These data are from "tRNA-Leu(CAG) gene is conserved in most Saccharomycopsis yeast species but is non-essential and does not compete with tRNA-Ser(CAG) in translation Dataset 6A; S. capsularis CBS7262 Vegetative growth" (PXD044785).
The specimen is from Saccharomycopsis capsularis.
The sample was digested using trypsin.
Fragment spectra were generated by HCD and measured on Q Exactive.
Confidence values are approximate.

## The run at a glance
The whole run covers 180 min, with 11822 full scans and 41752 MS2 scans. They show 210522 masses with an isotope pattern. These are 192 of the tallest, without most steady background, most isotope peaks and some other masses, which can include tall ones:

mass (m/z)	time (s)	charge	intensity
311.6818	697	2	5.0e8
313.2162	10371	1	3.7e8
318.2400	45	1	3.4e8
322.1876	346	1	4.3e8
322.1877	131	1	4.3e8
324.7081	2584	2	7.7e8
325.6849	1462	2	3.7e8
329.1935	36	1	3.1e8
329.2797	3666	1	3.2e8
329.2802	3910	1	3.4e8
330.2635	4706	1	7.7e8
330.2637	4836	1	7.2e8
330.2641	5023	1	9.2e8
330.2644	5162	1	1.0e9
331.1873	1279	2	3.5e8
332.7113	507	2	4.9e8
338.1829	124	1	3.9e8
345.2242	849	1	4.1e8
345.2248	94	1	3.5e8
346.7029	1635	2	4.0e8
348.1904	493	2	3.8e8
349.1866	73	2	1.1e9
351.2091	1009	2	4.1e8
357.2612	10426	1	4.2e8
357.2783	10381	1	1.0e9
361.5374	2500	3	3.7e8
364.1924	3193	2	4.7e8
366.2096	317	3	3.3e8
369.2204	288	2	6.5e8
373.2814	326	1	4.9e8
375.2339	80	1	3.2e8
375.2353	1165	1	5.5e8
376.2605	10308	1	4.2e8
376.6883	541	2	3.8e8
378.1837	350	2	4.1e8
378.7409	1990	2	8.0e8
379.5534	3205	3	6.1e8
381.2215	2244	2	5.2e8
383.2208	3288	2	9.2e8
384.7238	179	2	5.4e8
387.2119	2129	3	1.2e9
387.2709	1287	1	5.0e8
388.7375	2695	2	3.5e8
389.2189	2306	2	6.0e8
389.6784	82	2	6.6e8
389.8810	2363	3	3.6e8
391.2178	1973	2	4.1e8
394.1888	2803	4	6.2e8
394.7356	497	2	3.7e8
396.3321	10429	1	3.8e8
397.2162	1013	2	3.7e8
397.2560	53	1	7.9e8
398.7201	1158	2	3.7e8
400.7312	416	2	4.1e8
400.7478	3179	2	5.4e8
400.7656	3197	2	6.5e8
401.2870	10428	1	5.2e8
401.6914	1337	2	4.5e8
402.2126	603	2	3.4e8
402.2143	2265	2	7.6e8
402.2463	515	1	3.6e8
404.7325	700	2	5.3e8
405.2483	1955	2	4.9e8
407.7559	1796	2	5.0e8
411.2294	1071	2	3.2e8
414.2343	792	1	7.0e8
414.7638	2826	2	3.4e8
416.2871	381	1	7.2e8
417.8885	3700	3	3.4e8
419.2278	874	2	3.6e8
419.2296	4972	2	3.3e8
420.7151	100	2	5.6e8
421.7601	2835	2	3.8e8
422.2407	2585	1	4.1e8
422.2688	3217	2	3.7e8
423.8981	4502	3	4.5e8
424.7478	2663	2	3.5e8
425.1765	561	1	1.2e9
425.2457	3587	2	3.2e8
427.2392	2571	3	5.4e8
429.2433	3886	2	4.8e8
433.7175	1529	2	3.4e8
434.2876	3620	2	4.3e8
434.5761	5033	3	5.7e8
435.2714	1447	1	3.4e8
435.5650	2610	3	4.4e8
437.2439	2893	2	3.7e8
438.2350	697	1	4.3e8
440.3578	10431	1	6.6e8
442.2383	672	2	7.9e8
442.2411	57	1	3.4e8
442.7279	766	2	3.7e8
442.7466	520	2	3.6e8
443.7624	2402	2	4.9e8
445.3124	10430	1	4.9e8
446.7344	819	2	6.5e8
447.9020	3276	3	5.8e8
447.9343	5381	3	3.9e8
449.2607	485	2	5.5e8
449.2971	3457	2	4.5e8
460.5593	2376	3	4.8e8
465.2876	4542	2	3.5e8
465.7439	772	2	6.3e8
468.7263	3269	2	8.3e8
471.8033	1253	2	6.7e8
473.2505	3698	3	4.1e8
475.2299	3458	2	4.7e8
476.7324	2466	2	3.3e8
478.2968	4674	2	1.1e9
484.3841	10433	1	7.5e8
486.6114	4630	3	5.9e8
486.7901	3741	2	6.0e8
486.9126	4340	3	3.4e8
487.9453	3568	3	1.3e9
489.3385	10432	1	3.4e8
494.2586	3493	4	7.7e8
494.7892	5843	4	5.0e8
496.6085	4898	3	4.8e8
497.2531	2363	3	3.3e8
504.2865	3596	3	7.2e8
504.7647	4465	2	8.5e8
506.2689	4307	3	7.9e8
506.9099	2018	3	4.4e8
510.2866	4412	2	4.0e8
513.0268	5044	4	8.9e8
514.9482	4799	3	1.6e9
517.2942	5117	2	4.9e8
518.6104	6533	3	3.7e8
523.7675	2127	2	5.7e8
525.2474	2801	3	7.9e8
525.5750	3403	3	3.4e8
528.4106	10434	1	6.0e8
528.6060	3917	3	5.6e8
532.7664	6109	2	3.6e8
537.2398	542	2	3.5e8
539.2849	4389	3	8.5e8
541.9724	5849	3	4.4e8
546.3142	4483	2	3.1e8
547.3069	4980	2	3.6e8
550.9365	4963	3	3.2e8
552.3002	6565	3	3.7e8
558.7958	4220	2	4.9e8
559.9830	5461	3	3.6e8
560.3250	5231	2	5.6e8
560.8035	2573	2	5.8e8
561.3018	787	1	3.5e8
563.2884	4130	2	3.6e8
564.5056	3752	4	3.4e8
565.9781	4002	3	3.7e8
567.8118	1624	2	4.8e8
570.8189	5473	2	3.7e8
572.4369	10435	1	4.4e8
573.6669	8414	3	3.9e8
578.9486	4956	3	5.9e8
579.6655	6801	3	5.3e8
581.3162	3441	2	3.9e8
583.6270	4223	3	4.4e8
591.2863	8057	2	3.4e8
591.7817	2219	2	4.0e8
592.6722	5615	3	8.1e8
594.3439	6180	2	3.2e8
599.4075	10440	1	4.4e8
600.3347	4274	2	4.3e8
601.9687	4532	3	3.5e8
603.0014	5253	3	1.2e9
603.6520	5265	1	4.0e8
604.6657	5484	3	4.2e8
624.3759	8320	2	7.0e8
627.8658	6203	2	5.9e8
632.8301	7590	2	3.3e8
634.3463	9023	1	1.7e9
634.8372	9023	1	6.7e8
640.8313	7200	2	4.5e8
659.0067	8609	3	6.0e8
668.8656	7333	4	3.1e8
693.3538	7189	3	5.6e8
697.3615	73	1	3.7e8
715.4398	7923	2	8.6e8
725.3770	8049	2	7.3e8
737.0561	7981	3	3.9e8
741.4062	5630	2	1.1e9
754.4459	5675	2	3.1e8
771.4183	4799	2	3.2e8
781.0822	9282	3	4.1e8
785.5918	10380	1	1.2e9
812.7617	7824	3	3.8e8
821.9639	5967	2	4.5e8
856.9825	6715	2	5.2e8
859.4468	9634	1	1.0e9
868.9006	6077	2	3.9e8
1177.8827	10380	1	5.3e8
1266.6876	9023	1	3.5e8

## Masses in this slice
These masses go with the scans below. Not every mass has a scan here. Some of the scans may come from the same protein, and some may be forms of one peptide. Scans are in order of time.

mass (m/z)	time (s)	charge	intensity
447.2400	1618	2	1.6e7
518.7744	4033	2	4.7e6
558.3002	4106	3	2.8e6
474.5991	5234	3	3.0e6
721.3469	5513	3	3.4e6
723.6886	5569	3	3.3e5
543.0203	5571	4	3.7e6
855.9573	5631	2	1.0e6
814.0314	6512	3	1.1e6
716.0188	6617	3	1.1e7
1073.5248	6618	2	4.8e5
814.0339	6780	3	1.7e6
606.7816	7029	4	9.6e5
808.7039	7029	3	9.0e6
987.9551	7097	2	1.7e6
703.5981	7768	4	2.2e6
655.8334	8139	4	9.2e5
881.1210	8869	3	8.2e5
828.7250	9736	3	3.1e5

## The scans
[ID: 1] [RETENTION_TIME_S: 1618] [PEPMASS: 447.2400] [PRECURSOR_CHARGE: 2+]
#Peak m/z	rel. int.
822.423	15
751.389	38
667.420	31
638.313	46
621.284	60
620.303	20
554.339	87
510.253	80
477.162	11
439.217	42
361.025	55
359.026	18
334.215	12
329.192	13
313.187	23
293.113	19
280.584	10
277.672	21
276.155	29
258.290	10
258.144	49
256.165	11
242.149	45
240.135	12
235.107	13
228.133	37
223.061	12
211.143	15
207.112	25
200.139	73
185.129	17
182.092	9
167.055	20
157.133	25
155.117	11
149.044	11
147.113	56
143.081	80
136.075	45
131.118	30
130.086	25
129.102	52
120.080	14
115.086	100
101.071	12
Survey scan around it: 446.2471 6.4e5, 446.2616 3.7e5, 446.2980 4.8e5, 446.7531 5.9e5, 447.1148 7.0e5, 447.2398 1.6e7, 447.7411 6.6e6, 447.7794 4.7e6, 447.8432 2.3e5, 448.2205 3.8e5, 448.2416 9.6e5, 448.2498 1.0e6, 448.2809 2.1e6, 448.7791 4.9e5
Fragment assignments:
101.07 imm(Q)
115.09 a_2
129.10 y_1-H2O
130.09 y_1-NH3
136.08 imm(Y)
143.08 b_2
147.11 y_1
157.13 internal-AL-CO
185.13 internal-AL
207.11 internal-AY-CO
235.11 internal-AY
242.15 internal-LQ
256.17 b_3
258.14 y_2-H2O
276.16 y_2
293.11 internal-YE
313.19 internal-ALQ
439.22 y_3
510.25 y_4
620.30 y_5-H2O
621.28 y_5-NH3
638.31 y_5
751.39 y_6
Possible peptides:
  AALQAYEK - 0.99

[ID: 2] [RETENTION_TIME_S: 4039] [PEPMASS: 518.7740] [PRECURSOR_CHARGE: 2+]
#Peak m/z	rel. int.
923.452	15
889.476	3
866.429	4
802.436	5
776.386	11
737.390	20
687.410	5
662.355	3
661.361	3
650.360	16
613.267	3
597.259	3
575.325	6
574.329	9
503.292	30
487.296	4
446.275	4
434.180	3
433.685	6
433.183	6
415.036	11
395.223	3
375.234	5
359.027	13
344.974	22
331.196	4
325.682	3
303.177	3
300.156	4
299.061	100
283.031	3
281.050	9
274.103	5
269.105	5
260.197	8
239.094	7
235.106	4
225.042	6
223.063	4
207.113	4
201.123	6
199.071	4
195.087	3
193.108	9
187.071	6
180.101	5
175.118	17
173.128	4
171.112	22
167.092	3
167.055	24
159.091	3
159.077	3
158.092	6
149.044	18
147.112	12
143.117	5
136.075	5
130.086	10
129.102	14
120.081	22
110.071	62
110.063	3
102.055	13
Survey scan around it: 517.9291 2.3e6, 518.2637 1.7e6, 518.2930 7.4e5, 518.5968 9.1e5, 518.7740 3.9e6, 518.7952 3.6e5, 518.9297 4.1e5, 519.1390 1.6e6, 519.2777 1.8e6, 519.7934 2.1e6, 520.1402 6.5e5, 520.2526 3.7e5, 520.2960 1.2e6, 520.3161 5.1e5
Fragment assignments:
102.06 imm(E)
120.08 imm(F)
143.12 a_2
158.09 y_1-NH3
171.11 b_2
175.12 y_1
274.10 internal-GES
300.16 b_3
325.68 y_6^2+
375.23 y_3
446.28 y_4
503.29 y_5
650.36 y_6
737.39 y_7
866.43 y_8
923.45 y_9
Possible peptides:
  LGESFGASLR - 0.99

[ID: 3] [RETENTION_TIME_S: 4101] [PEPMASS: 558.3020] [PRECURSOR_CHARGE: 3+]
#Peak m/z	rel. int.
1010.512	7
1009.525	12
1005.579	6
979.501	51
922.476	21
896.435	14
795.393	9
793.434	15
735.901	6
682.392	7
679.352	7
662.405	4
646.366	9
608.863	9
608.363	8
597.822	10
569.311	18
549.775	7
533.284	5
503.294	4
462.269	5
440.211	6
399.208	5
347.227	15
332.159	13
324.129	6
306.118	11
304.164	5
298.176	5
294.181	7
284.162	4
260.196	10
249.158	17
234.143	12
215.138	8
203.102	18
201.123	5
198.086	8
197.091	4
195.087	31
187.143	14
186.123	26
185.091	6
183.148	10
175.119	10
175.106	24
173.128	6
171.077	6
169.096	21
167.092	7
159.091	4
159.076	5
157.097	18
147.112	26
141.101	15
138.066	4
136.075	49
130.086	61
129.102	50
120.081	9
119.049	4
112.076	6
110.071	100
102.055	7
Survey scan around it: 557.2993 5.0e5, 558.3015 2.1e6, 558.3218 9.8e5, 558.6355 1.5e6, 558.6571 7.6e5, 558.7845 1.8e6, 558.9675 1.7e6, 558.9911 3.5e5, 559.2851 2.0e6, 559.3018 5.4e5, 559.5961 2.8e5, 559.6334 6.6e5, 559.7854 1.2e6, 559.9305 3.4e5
Fragment assignments:
129.10 y_1-H2O
130.09 y_1-NH3
136.08 imm(Y)
147.11 y_1
175.11 a_2
185.09 b_2-H2O
203.10 b_2
260.20 y_2
298.18 b_3-H2O
347.23 y_3
440.21 y_8-NH3^2+
462.27 internal-LYK[+57.0215]
597.82 y_10^2+
679.35 y_11^2+
735.90 y_12^2+
795.39 y_7
896.44 y_8
1009.53 y_9
Possible peptides:
  TTLYK[+57.0215]LTGNNYSLK - 0.75

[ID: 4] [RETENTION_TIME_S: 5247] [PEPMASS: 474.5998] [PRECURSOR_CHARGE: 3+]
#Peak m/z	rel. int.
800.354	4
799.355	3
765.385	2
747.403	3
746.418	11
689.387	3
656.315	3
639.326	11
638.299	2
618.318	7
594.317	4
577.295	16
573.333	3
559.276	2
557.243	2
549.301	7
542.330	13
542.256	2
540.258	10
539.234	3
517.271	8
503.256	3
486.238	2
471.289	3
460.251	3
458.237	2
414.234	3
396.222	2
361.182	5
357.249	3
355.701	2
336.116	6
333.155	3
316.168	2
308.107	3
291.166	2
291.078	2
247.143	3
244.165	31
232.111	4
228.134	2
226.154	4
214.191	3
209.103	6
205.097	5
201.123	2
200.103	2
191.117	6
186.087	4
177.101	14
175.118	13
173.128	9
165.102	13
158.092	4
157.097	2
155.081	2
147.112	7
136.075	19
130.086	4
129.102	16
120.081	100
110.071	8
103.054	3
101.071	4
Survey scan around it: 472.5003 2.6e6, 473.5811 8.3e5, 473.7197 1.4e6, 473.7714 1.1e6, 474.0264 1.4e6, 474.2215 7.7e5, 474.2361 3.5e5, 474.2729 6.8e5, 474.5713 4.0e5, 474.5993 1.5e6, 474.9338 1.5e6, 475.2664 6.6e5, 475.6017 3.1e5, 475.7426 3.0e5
Fragment assignments:
120.08 imm(F)
129.10 y_1-H2O
130.09 y_1-NH3
136.08 imm(Y)
147.11 y_1
157.10 internal-VG
158.09 internal-AN-CO
177.10 internal-GF-CO
186.09 internal-AN
205.10 internal-GF
214.19 a_2
226.15 y_2-H2O
228.13 internal-NL
244.17 y_2
333.16 internal-FAN
336.12 internal-N[+0.9840]GY
357.25 y_3
396.22 b_4-H2O
414.23 b_4
471.29 y_4
542.33 y_5
549.30 a_5
577.30 b_5
689.39 y_6
746.42 y_7
Possible peptides:
  KLN[+0.9840]GYVGFANLPK - 0.95

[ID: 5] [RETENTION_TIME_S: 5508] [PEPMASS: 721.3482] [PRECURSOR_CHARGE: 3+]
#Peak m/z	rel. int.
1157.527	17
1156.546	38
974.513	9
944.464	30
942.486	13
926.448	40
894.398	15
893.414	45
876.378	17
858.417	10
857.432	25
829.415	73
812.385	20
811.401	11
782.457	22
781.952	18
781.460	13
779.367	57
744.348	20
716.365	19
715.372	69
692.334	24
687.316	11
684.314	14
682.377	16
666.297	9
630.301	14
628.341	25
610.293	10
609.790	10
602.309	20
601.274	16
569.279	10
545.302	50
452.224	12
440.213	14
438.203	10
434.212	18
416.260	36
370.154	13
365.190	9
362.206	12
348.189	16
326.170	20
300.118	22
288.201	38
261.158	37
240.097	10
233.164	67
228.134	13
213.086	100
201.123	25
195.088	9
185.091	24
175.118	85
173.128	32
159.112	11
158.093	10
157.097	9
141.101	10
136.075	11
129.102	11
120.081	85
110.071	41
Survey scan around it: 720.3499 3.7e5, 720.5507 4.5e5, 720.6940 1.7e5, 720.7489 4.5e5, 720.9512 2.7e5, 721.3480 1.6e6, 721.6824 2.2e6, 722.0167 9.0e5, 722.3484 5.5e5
Fragment assignments:
110.07 imm(H)
120.08 imm(F)
157.10 internal-SP-CO
158.09 y_1-NH3
173.13 internal-LS-CO
175.12 y_1
185.09 internal-SP
195.09 internal-HG
201.12 internal-LS
213.09 internal-PD
228.13 internal-LN
233.16 a_2
261.16 b_2
288.20 y_2
300.12 internal-SPD
326.17 internal-PDL
362.21 b_3
365.19 internal-HGGL
370.15 internal-TMH
416.26 y_3
438.20 y_7-H2O^2+
440.21 internal-PDLN
545.30 y_4
601.27 y_10-NH3^2+
602.31 a_5
609.79 y_10^2+
610.29 y_10^2+ isotope
628.34 y_5-CH4SO
630.30 b_5
687.32 b_6
692.33 y_5
715.37 y_6-CH4SO
744.35 b_7
779.37 y_6
829.42 y_7-CH4SO
857.43 b_8
876.38 y_7-NH3
893.41 y_7
926.45 b_9-H2O
944.46 b_9
1156.55 b_11
Possible peptides:
  IFTMHGGLSPDLNSM[+15.9949]EQIR - 0.99

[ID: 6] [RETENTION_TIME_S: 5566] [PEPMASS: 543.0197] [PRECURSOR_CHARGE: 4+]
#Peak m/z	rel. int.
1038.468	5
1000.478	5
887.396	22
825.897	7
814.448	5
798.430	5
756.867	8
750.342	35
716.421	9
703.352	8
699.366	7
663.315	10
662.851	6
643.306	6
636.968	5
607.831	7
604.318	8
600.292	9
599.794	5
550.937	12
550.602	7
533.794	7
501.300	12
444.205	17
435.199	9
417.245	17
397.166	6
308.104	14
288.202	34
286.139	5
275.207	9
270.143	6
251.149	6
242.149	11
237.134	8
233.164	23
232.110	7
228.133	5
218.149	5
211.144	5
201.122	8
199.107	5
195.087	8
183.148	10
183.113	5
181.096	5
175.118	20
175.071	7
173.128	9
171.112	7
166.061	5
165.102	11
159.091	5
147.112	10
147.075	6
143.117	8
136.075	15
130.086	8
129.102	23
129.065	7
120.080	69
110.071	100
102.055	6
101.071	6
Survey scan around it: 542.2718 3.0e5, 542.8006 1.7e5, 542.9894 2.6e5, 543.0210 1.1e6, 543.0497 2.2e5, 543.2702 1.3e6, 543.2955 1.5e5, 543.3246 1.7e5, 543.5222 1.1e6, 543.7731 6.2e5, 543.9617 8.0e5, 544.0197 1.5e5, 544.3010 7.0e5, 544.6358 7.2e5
Fragment assignments:
102.06 imm(E)
110.07 imm(H)
120.08 imm(F)
143.12 internal-GL-CO
171.11 internal-GL
173.13 internal-LS-CO
175.12 y_1
181.10 internal-PT-H2O
183.11 internal-LS-H2O
195.09 internal-HG
199.11 internal-PT
201.12 internal-LS
228.13 internal-GGL
233.16 a_2
237.13 internal-VH
251.15 internal-LH
286.14 internal-SPT
288.20 y_2
308.10 internal-FC[+57.0215]
397.17 internal-C[+57.0215]VH
417.25 y_3
435.20 y_7-H2O^2+
444.21 y_7^2+
550.60 y_15^3+
550.94 y_15^3+ isotope
599.79 y_10^2+
636.97 y_17^3+
643.31 y_11^2+
663.32 y_5
750.34 y_6
756.87 y_14^2+
887.40 y_7
1000.48 y_8
Possible peptides:
  IFC[+57.0215]VHGGLSPTLHSMDEIR - 0.99

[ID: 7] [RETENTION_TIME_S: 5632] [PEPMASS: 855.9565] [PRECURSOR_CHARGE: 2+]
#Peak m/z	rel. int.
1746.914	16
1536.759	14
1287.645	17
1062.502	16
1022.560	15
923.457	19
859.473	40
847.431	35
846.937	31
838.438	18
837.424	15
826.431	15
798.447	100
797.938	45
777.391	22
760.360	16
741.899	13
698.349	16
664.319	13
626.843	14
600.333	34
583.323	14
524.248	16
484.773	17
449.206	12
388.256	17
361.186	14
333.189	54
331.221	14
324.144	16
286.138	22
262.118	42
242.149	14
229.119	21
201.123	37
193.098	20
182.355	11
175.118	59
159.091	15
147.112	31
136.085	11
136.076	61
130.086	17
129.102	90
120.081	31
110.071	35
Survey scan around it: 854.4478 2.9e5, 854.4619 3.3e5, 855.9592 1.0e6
Fragment assignments: nothing assigned
Possible peptides: none found

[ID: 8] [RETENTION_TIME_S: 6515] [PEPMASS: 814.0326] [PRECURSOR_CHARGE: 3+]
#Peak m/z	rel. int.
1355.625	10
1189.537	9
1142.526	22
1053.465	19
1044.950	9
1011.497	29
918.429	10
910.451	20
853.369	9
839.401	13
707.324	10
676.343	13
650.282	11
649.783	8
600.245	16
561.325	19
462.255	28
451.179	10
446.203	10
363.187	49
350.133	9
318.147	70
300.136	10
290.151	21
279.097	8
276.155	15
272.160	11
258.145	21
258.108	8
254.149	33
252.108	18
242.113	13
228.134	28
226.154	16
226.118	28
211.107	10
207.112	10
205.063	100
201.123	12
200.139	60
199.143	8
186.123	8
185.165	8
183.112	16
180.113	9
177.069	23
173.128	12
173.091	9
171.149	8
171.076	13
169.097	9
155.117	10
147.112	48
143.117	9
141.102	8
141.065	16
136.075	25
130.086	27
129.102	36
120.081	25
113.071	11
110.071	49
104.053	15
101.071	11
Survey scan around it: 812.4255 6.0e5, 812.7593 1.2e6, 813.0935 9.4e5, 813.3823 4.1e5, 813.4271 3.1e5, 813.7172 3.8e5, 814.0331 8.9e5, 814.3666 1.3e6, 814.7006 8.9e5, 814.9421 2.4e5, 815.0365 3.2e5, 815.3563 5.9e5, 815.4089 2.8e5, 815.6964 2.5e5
Fragment assignments:
101.07 imm(Q)
104.05 imm(M)
110.07 imm(H)
129.10 y_1-H2O
130.09 y_1-NH3
136.08 imm(Y)
141.07 b_2-CH4SO
147.11 y_1
171.15 internal-VV-CO
173.09 y_3-H2O^2+
177.07 a_2
199.14 internal-VV
205.06 b_2
252.11 internal-NH
254.15 b_3-CH4SO
258.11 internal-QE
258.15 y_2-H2O
272.16 y_5-H2O^2+
276.16 y_2
279.10 internal-YD
290.15 a_3
300.14 b_3-H2O
318.15 b_3
350.13 internal-AYD
363.19 y_3
446.20 b_4
451.18 internal-TAYD
462.26 y_4
561.33 y_5
600.25 b_10^2+
649.78 b_11^2+
650.28 b_11^2+ isotope
676.34 y_6
839.40 y_7
910.45 y_8
1011.50 y_9
1053.47 y_18-NH3^2+
1142.53 y_10
1355.63 y_12
Possible peptides:
  M[+15.9949]GLQEC[+57.0215]VNHNVMTAYDVVSEK - 0.99

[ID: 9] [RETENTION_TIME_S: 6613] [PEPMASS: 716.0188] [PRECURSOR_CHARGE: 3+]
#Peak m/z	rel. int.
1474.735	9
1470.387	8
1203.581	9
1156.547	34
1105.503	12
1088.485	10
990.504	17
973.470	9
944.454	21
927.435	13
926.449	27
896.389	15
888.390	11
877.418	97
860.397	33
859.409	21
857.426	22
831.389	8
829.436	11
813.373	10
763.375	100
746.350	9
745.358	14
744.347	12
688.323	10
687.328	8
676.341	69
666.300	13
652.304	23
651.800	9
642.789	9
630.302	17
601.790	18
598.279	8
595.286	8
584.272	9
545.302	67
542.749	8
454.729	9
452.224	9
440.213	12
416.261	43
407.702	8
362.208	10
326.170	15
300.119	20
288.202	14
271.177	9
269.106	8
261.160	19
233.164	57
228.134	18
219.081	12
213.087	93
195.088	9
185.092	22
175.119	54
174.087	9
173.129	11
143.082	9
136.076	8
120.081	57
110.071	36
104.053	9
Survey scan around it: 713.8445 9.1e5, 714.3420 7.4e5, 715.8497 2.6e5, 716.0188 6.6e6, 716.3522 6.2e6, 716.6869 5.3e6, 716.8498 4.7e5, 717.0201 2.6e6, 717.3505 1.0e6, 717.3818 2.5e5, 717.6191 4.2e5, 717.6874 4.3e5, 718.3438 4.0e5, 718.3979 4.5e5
Relative to scan 5, this peptide measures about 15.99 Da lighter. Recurring here: that scan's b_7, b_8, b_9, b_11, y_1, y_2, y_3 and y_4. Shifted by that mass, divided by the ion's charge: that scan's y_5 to 676.34, y_6 to 763.38, y_7 to 877.42, y_10^2+ to 601.79.
Fragment assignments:
104.05 imm(M)
110.07 imm(H)
120.08 imm(F)
175.12 y_1
185.09 internal-SP
195.09 internal-HG
213.09 internal-PD
219.08 internal-SM
228.13 internal-LN
233.16 a_2
261.16 b_2
269.11 internal-MH
271.18 y_2-NH3
288.20 y_2
300.12 internal-SPD
326.17 internal-PDL
362.21 b_3
416.26 y_3
440.21 internal-PDLN
545.30 y_4
601.79 y_10^2+
630.30 b_5
676.34 y_5
687.33 b_6
744.35 b_7
745.36 y_6-H2O
746.35 y_6-NH3
763.38 y_6
829.44 a_8
857.43 b_8
859.41 y_7-H2O
860.40 y_7-NH3
877.42 y_7
926.45 b_9-H2O
944.45 b_9
973.47 y_8-NH3
990.50 y_8
1156.55 b_11
Possible peptides:
  IFTMHGGLSPDLNSMEQIR - 0.99

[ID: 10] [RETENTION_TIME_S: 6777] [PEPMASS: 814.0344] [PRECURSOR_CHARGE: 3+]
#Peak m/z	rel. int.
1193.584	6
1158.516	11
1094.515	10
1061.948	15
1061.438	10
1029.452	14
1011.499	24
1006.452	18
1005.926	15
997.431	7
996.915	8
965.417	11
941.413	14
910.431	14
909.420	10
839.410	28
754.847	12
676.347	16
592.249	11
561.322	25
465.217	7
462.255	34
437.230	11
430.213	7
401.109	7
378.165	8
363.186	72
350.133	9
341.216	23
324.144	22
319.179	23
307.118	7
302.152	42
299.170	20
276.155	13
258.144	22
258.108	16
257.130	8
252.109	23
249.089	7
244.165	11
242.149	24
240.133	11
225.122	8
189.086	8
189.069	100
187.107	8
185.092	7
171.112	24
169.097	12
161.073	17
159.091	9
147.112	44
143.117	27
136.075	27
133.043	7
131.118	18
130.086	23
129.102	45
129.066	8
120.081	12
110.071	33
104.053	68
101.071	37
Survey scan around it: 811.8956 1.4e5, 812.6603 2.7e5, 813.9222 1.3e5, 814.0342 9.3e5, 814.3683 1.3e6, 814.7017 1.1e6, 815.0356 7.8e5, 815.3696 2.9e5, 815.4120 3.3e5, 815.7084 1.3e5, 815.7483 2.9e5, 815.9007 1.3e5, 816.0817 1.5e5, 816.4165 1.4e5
The same precursor as scan 8, but 4 min later. A modification may sit on another residue here, which would move the fragments between the two sites. Shared peaks include scan 8's y_1, y_2, y_3, y_4, y_5, y_6, y_7 and y_9.
Fragment assignments:
101.07 imm(Q)
104.05 imm(M)
110.07 imm(H)
129.10 y_1-H2O
130.09 y_1-NH3
133.04 imm(C(cam))
136.08 imm(Y)
143.12 internal-GL-CO
147.11 y_1
161.07 a_2
169.10 internal-VS-H2O
171.11 internal-GL
187.11 internal-VS
189.07 b_2
242.15 internal-LQ
249.09 internal-M[+15.9949]T
252.11 internal-NH
258.11 internal-QE
258.14 y_2-H2O
276.16 y_2
299.17 internal-GLQ
302.15 b_3
350.13 internal-AYD
363.19 y_3
378.17 internal-YDV
430.21 b_4
462.26 y_4
465.22 internal-VNHN
561.32 y_5
592.25 b_10^2+
676.35 y_6
754.85 y_13^2+
839.41 y_7
909.42 y_16-CH4SO^2+
941.41 y_16^2+
997.43 y_17-NH3^2+
1011.50 y_9
1158.52 y_10
Possible peptides:
  MGLQEC[+57.0215]VNHNVM[+15.9949]TAYDVVSEK - 0.99

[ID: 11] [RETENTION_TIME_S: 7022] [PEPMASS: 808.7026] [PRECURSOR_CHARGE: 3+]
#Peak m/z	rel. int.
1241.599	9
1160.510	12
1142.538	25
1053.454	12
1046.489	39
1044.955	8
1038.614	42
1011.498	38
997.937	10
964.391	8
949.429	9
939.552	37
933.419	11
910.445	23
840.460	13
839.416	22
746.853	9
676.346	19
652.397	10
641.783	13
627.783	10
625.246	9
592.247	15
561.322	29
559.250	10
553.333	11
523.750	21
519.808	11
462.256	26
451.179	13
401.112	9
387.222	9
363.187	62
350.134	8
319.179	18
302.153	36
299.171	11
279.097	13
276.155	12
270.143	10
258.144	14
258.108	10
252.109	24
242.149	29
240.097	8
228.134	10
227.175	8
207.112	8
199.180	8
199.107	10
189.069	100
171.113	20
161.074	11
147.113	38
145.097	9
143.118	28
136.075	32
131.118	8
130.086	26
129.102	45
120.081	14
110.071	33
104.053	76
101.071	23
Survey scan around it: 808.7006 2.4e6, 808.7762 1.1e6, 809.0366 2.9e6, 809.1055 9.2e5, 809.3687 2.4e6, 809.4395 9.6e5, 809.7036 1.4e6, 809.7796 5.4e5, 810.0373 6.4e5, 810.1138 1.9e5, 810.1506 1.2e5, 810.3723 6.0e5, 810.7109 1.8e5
Against scan 8, this peptide measures about 15.99 Da lighter. Shared peaks include that scan's y_3, y_4, y_5, y_6, y_7, y_8, y_9 and y_10. Moved by the same mass, divided by the ion's charge: scan 8's b_2 to 189.07, b_3 to 302.15, b_10^2+ to 592.25, b_11^2+ to 641.78.
Fragment assignments:
101.07 imm(Q)
104.05 imm(M)
110.07 imm(H)
129.10 y_1-H2O
130.09 y_1-NH3
136.08 imm(Y)
143.12 internal-GL-CO
147.11 y_1
161.07 a_2
171.11 internal-GL
189.07 b_2
240.10 internal-QE-H2O
242.15 internal-LQ
252.11 internal-NH
258.11 internal-QE
258.14 y_2-H2O
276.16 y_2
279.10 internal-YD
299.17 internal-GLQ
302.15 b_3
350.13 internal-AYD
363.19 y_3
451.18 internal-TAYD
462.26 y_4
559.25 b_5
561.32 y_5
592.25 b_10^2+
641.78 b_11^2+
676.35 y_6
746.85 y_13^2+
839.42 y_7
910.45 y_8
933.42 y_16^2+
997.94 y_17^2+
1011.50 y_9
1053.45 y_18-NH3^2+
1142.54 y_10
1241.60 y_11
Possible peptides:
  MGLQEC[+57.0215]VNHNVMTAYDVVSEK - 0.99

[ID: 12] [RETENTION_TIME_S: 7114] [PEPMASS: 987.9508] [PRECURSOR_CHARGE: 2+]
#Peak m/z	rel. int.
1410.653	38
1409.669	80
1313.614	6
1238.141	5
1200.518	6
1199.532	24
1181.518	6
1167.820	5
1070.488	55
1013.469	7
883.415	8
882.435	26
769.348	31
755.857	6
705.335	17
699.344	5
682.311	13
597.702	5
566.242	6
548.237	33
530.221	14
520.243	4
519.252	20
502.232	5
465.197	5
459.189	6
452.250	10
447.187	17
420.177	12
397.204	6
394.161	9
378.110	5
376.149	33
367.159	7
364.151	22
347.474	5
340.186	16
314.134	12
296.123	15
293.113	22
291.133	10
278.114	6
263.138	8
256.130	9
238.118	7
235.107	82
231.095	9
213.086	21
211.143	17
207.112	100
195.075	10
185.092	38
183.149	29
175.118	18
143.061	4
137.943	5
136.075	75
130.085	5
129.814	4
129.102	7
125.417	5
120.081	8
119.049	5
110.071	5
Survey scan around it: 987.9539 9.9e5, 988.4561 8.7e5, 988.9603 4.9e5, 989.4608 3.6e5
Fragment assignments:
136.08 imm(Y)
175.12 y_1
183.15 internal-PL-CO
207.11 a_2
211.14 internal-PL
213.09 internal-ET-H2O
231.10 internal-ET
235.11 b_2
293.11 internal-YE
340.19 internal-PLE
364.15 b_3
376.15 internal-YET-H2O
394.16 internal-YET
397.20 internal-PLEG
447.19 b_4-H2O
465.20 b_4
502.23 y_4-NH3
519.25 y_4
548.24 b_5-H2O
566.24 b_5
682.31 y_5
705.34 y_12^2+
755.86 y_13^2+
769.35 y_6
882.44 y_7
1013.47 y_8
1070.49 y_9
1181.52 y_10-H2O
1199.53 y_10
1409.67 y_12
Possible peptides:
  AYETTPLEGMLSYSQQ[+0.9840]R - 0.65
  AYETTPLEGMLSYSQ[+0.9840]QR - 0.35
Same sequence; the site is what is uncertain.

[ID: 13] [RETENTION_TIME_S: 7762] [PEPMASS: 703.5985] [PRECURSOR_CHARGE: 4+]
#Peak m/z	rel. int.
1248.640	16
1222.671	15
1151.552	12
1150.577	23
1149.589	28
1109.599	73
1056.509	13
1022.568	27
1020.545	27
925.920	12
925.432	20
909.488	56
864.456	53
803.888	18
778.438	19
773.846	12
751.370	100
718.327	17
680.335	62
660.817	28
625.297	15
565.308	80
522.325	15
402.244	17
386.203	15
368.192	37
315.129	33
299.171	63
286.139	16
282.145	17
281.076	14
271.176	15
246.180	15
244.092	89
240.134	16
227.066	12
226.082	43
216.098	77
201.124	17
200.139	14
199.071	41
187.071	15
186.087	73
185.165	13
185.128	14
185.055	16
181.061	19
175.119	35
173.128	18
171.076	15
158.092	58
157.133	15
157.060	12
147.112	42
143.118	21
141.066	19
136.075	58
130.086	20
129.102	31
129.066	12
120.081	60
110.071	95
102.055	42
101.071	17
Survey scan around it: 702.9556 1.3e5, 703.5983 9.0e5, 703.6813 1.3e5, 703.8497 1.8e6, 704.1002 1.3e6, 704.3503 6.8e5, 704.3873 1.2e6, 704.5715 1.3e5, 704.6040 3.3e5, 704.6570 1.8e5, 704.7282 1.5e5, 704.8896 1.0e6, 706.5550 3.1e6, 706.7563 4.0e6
Fragment assignments:
101.07 imm(Q)
102.06 imm(E)
110.07 imm(H)
120.08 imm(F)
136.08 imm(Y)
157.13 internal-LA-CO
158.09 y_1-NH3
175.12 y_1
185.13 internal-LA
187.07 internal-DA
216.10 a_2
226.08 b_2-H2O
227.07 b_2-NH3
244.09 b_2
271.18 y_2-NH3
286.14 internal-AVD
315.13 b_3
402.24 y_3
565.31 y_4
680.34 y_5
718.33 b_13^2+
751.37 y_6
773.85 b_14-NH3^2+
864.46 y_7
1020.55 y_9
1149.59 y_10
Possible peptides:
  NEAVDATHLAEFHQVEGVIADYNIR - 0.99

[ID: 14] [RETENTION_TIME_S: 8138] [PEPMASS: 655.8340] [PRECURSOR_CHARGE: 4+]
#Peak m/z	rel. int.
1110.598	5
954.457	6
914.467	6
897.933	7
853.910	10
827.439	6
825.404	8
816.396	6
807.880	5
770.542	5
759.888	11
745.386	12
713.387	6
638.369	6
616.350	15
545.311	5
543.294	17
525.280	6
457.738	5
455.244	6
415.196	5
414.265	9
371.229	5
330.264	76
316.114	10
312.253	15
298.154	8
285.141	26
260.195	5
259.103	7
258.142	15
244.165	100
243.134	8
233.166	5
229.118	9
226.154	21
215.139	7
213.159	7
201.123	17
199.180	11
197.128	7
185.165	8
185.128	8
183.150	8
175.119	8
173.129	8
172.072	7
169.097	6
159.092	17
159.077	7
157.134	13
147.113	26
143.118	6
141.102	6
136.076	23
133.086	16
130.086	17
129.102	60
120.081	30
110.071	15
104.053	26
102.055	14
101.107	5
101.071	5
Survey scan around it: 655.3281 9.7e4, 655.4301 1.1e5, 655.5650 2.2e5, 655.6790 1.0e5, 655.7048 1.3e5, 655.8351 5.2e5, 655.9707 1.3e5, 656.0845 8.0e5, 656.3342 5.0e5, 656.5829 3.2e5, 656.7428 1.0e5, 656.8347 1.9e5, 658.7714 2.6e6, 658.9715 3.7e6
Fragment assignments:
101.11 a_1
102.06 imm(E)
104.05 imm(M)
120.08 imm(F)
129.10 y_1-H2O
130.09 y_1-NH3
147.11 y_1
159.09 imm(W)
226.15 y_2-H2O
244.17 y_2
259.10 internal-GNS
298.15 b_2-NH3
414.27 y_4
415.20 internal-WVE
457.74 b_8^2+
525.28 b_4-H2O
543.29 b_4
638.37 b_5-H2O
713.39 b_6
759.89 b_13^2+
825.40 b_22^3+
827.44 b_7
897.93 b_15^2+
914.47 b_8
954.46 b_16^2+
Possible peptides:
  KWVEIGNSGM[+15.9949]FRPEM[+15.9949]LEGLGLPK - 0.90

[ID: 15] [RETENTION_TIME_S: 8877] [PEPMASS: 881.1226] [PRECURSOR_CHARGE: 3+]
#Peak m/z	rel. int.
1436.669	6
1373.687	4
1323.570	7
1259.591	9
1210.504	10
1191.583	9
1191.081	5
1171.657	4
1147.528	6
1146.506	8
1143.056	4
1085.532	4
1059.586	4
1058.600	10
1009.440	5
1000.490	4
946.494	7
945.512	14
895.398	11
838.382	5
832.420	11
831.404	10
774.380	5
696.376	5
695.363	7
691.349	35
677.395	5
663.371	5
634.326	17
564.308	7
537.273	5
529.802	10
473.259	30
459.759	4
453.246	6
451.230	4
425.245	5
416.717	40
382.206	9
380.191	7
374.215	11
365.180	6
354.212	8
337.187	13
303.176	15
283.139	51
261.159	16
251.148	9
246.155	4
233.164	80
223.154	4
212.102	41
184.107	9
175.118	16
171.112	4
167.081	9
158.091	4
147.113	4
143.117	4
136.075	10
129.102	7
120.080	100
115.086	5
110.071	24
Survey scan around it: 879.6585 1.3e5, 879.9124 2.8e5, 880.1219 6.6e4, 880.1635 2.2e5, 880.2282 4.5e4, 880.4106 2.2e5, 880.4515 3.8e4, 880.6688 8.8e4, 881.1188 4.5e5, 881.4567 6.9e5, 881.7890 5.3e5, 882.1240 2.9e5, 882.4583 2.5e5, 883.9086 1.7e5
Fragment assignments:
110.07 imm(H)
120.08 imm(F)
143.12 internal-AV-CO
158.09 y_1-NH3
171.11 internal-AV
175.12 y_1
184.11 internal-PN-CO
212.10 internal-PN
223.15 internal-HL-CO
233.16 a_2
246.16 y_2
251.15 internal-HL
261.16 b_2
283.14 internal-PNA
303.18 y_3
374.22 y_4
380.19 internal-LEH
382.21 internal-PNAV
451.23 internal-ALEH
453.25 internal-PNAVA
634.33 y_6
691.35 y_7
696.38 b_7-NH3
774.38 y_8-CH4SO
831.40 y_9-CH4SO
838.38 y_8
895.40 y_9
1000.49 y_19^2+
1009.44 y_10
1085.53 y_21^2+
1191.08 y_23^2+
1191.58 y_23^2+ isotope
1210.50 y_12
1436.67 y_14
Possible peptides:
  FLPNAVALEHLILSNNGM[+15.9949]GP[+15.9949]FAGAR - 0.60

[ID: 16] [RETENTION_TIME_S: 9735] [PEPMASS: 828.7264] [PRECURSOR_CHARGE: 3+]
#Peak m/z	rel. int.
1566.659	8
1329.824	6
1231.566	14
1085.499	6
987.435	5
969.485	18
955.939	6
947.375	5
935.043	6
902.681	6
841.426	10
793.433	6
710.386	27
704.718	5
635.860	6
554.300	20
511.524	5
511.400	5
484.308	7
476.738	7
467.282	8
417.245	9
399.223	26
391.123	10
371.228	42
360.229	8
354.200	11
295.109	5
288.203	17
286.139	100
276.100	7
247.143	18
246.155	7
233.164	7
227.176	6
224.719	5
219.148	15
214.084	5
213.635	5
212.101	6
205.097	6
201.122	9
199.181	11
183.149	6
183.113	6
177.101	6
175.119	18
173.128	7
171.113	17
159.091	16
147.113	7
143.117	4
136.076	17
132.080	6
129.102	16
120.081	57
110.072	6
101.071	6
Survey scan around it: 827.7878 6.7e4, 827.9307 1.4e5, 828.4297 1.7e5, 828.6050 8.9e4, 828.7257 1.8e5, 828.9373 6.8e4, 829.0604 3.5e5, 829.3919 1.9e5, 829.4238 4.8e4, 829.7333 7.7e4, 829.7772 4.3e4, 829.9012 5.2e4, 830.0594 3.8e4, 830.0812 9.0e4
Fragment assignments:
101.07 imm(Q)
110.07 imm(H)
120.08 imm(F)
143.12 a_2
171.11 b_2
175.12 y_1
177.10 internal-GF-CO
199.18 internal-LI-CO
205.10 internal-GF
227.18 internal-LI
276.10 internal-M[+15.9949]Q
286.14 b_3
288.20 y_2
295.11 internal-FM[+15.9949]
371.23 a_4
399.22 b_4
417.25 y_3
476.74 y_8-NH3^2+
554.30 y_4
710.39 y_6
841.43 y_7
969.49 y_8
Possible peptides:
  LGDLIGFM[+15.9949]QDFFDQMGVHQ[+0.9840]LR - 0.99

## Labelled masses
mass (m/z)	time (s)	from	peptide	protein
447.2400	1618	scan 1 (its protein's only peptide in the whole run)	AALQAYEK	Sgt2 protein (A0AAV5QPS9) (rests on one peptide)
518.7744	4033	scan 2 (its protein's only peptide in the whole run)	LGESFGASLR	Large ribosomal subunit protein mL44 (A0AAV5QUB6) (rests on one peptide)
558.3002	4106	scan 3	TTLYK[+57.0215]LTGNNYSLK (uncertain)	Peptidase M24 domain-containing protein (A0AAV5QPR5), if the peptide is right
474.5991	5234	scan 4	KLN[+0.9840]GYVGFANLPK	Septin (A0AAV5QTF7)
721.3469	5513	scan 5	IFTMHGGLSPDLNSM[+15.9949]EQIR	Serine/threonine-protein phosphatase (A0AAV5QF20)
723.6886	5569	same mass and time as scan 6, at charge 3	IFC[+57.0215]VHGGLSPTLHSMDEIR	a variant or close relative of Serine/threonine-protein phosphatase (A0AAV5QF20)
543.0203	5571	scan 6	IFC[+57.0215]VHGGLSPTLHSMDEIR	a variant or close relative of Serine/threonine-protein phosphatase (A0AAV5QF20)
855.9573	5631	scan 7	not assigned	-
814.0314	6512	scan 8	M[+15.9949]GLQEC[+57.0215]VNHNVMTAYDVVSEK	Peptidase M24 domain-containing protein (A0AAV5QPR5)
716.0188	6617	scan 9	IFTMHGGLSPDLNSMEQIR	Serine/threonine-protein phosphatase (A0AAV5QF20)
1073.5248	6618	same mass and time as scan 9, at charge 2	IFTMHGGLSPDLNSMEQIR	Serine/threonine-protein phosphatase (A0AAV5QF20)
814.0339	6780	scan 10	MGLQEC[+57.0215]VNHNVM[+15.9949]TAYDVVSEK	Peptidase M24 domain-containing protein (A0AAV5QPR5)
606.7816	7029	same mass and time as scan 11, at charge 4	MGLQEC[+57.0215]VNHNVMTAYDVVSEK	Peptidase M24 domain-containing protein (A0AAV5QPR5)
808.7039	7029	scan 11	MGLQEC[+57.0215]VNHNVMTAYDVVSEK	Peptidase M24 domain-containing protein (A0AAV5QPR5)
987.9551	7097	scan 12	AYETTPLEGMLSYSQQ[+0.9840]R (site uncertain)	Peptidase M24 domain-containing protein (A0AAV5QPR5)
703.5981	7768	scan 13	NEAVDATHLAEFHQVEGVIADYNIR	phenylalanine--tRNA ligase (A0AAV5QJL4)
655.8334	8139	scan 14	KWVEIGNSGM[+15.9949]FRPEM[+15.9949]LEGLGLPK	phenylalanine--tRNA ligase (A0AAV5QJL4)
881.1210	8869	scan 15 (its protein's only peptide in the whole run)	FLPNAVALEHLILSNNGM[+15.9949]GP[+15.9949]FAGAR (uncertain)	GTPase-activating protein (A0AAV5QLS3), if the peptide is right (rests on one peptide)
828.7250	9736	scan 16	LGDLIGFM[+15.9949]QDFFDQMGVHQ[+0.9840]LR	phenylalanine--tRNA ligase (A0AAV5QJL4)

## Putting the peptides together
- Scans 5, 6 and 9: 2 peptides of Serine/threonine-protein phosphatase (DASC09_003850, A0AAV5QF20, Saccharomycopsis crataegensis) or of its close relatives.
- Scans 8, 10, 11 and 12: 2 peptides of Peptidase M24 domain-containing protein (DASC09_042280, A0AAV5QPR5, Saccharomycopsis crataegensis). These scans cover residues 178-194 and 293-313 of its 376 residues. Scan 3 may belong here too.
- Scans 13, 14 and 16: 3 peptides of phenylalanine--tRNA ligase (DASC09_021290, A0AAV5QJL4, Saccharomycopsis crataegensis). These scans cover residues 356-401 and 425-447 of its 497 residues.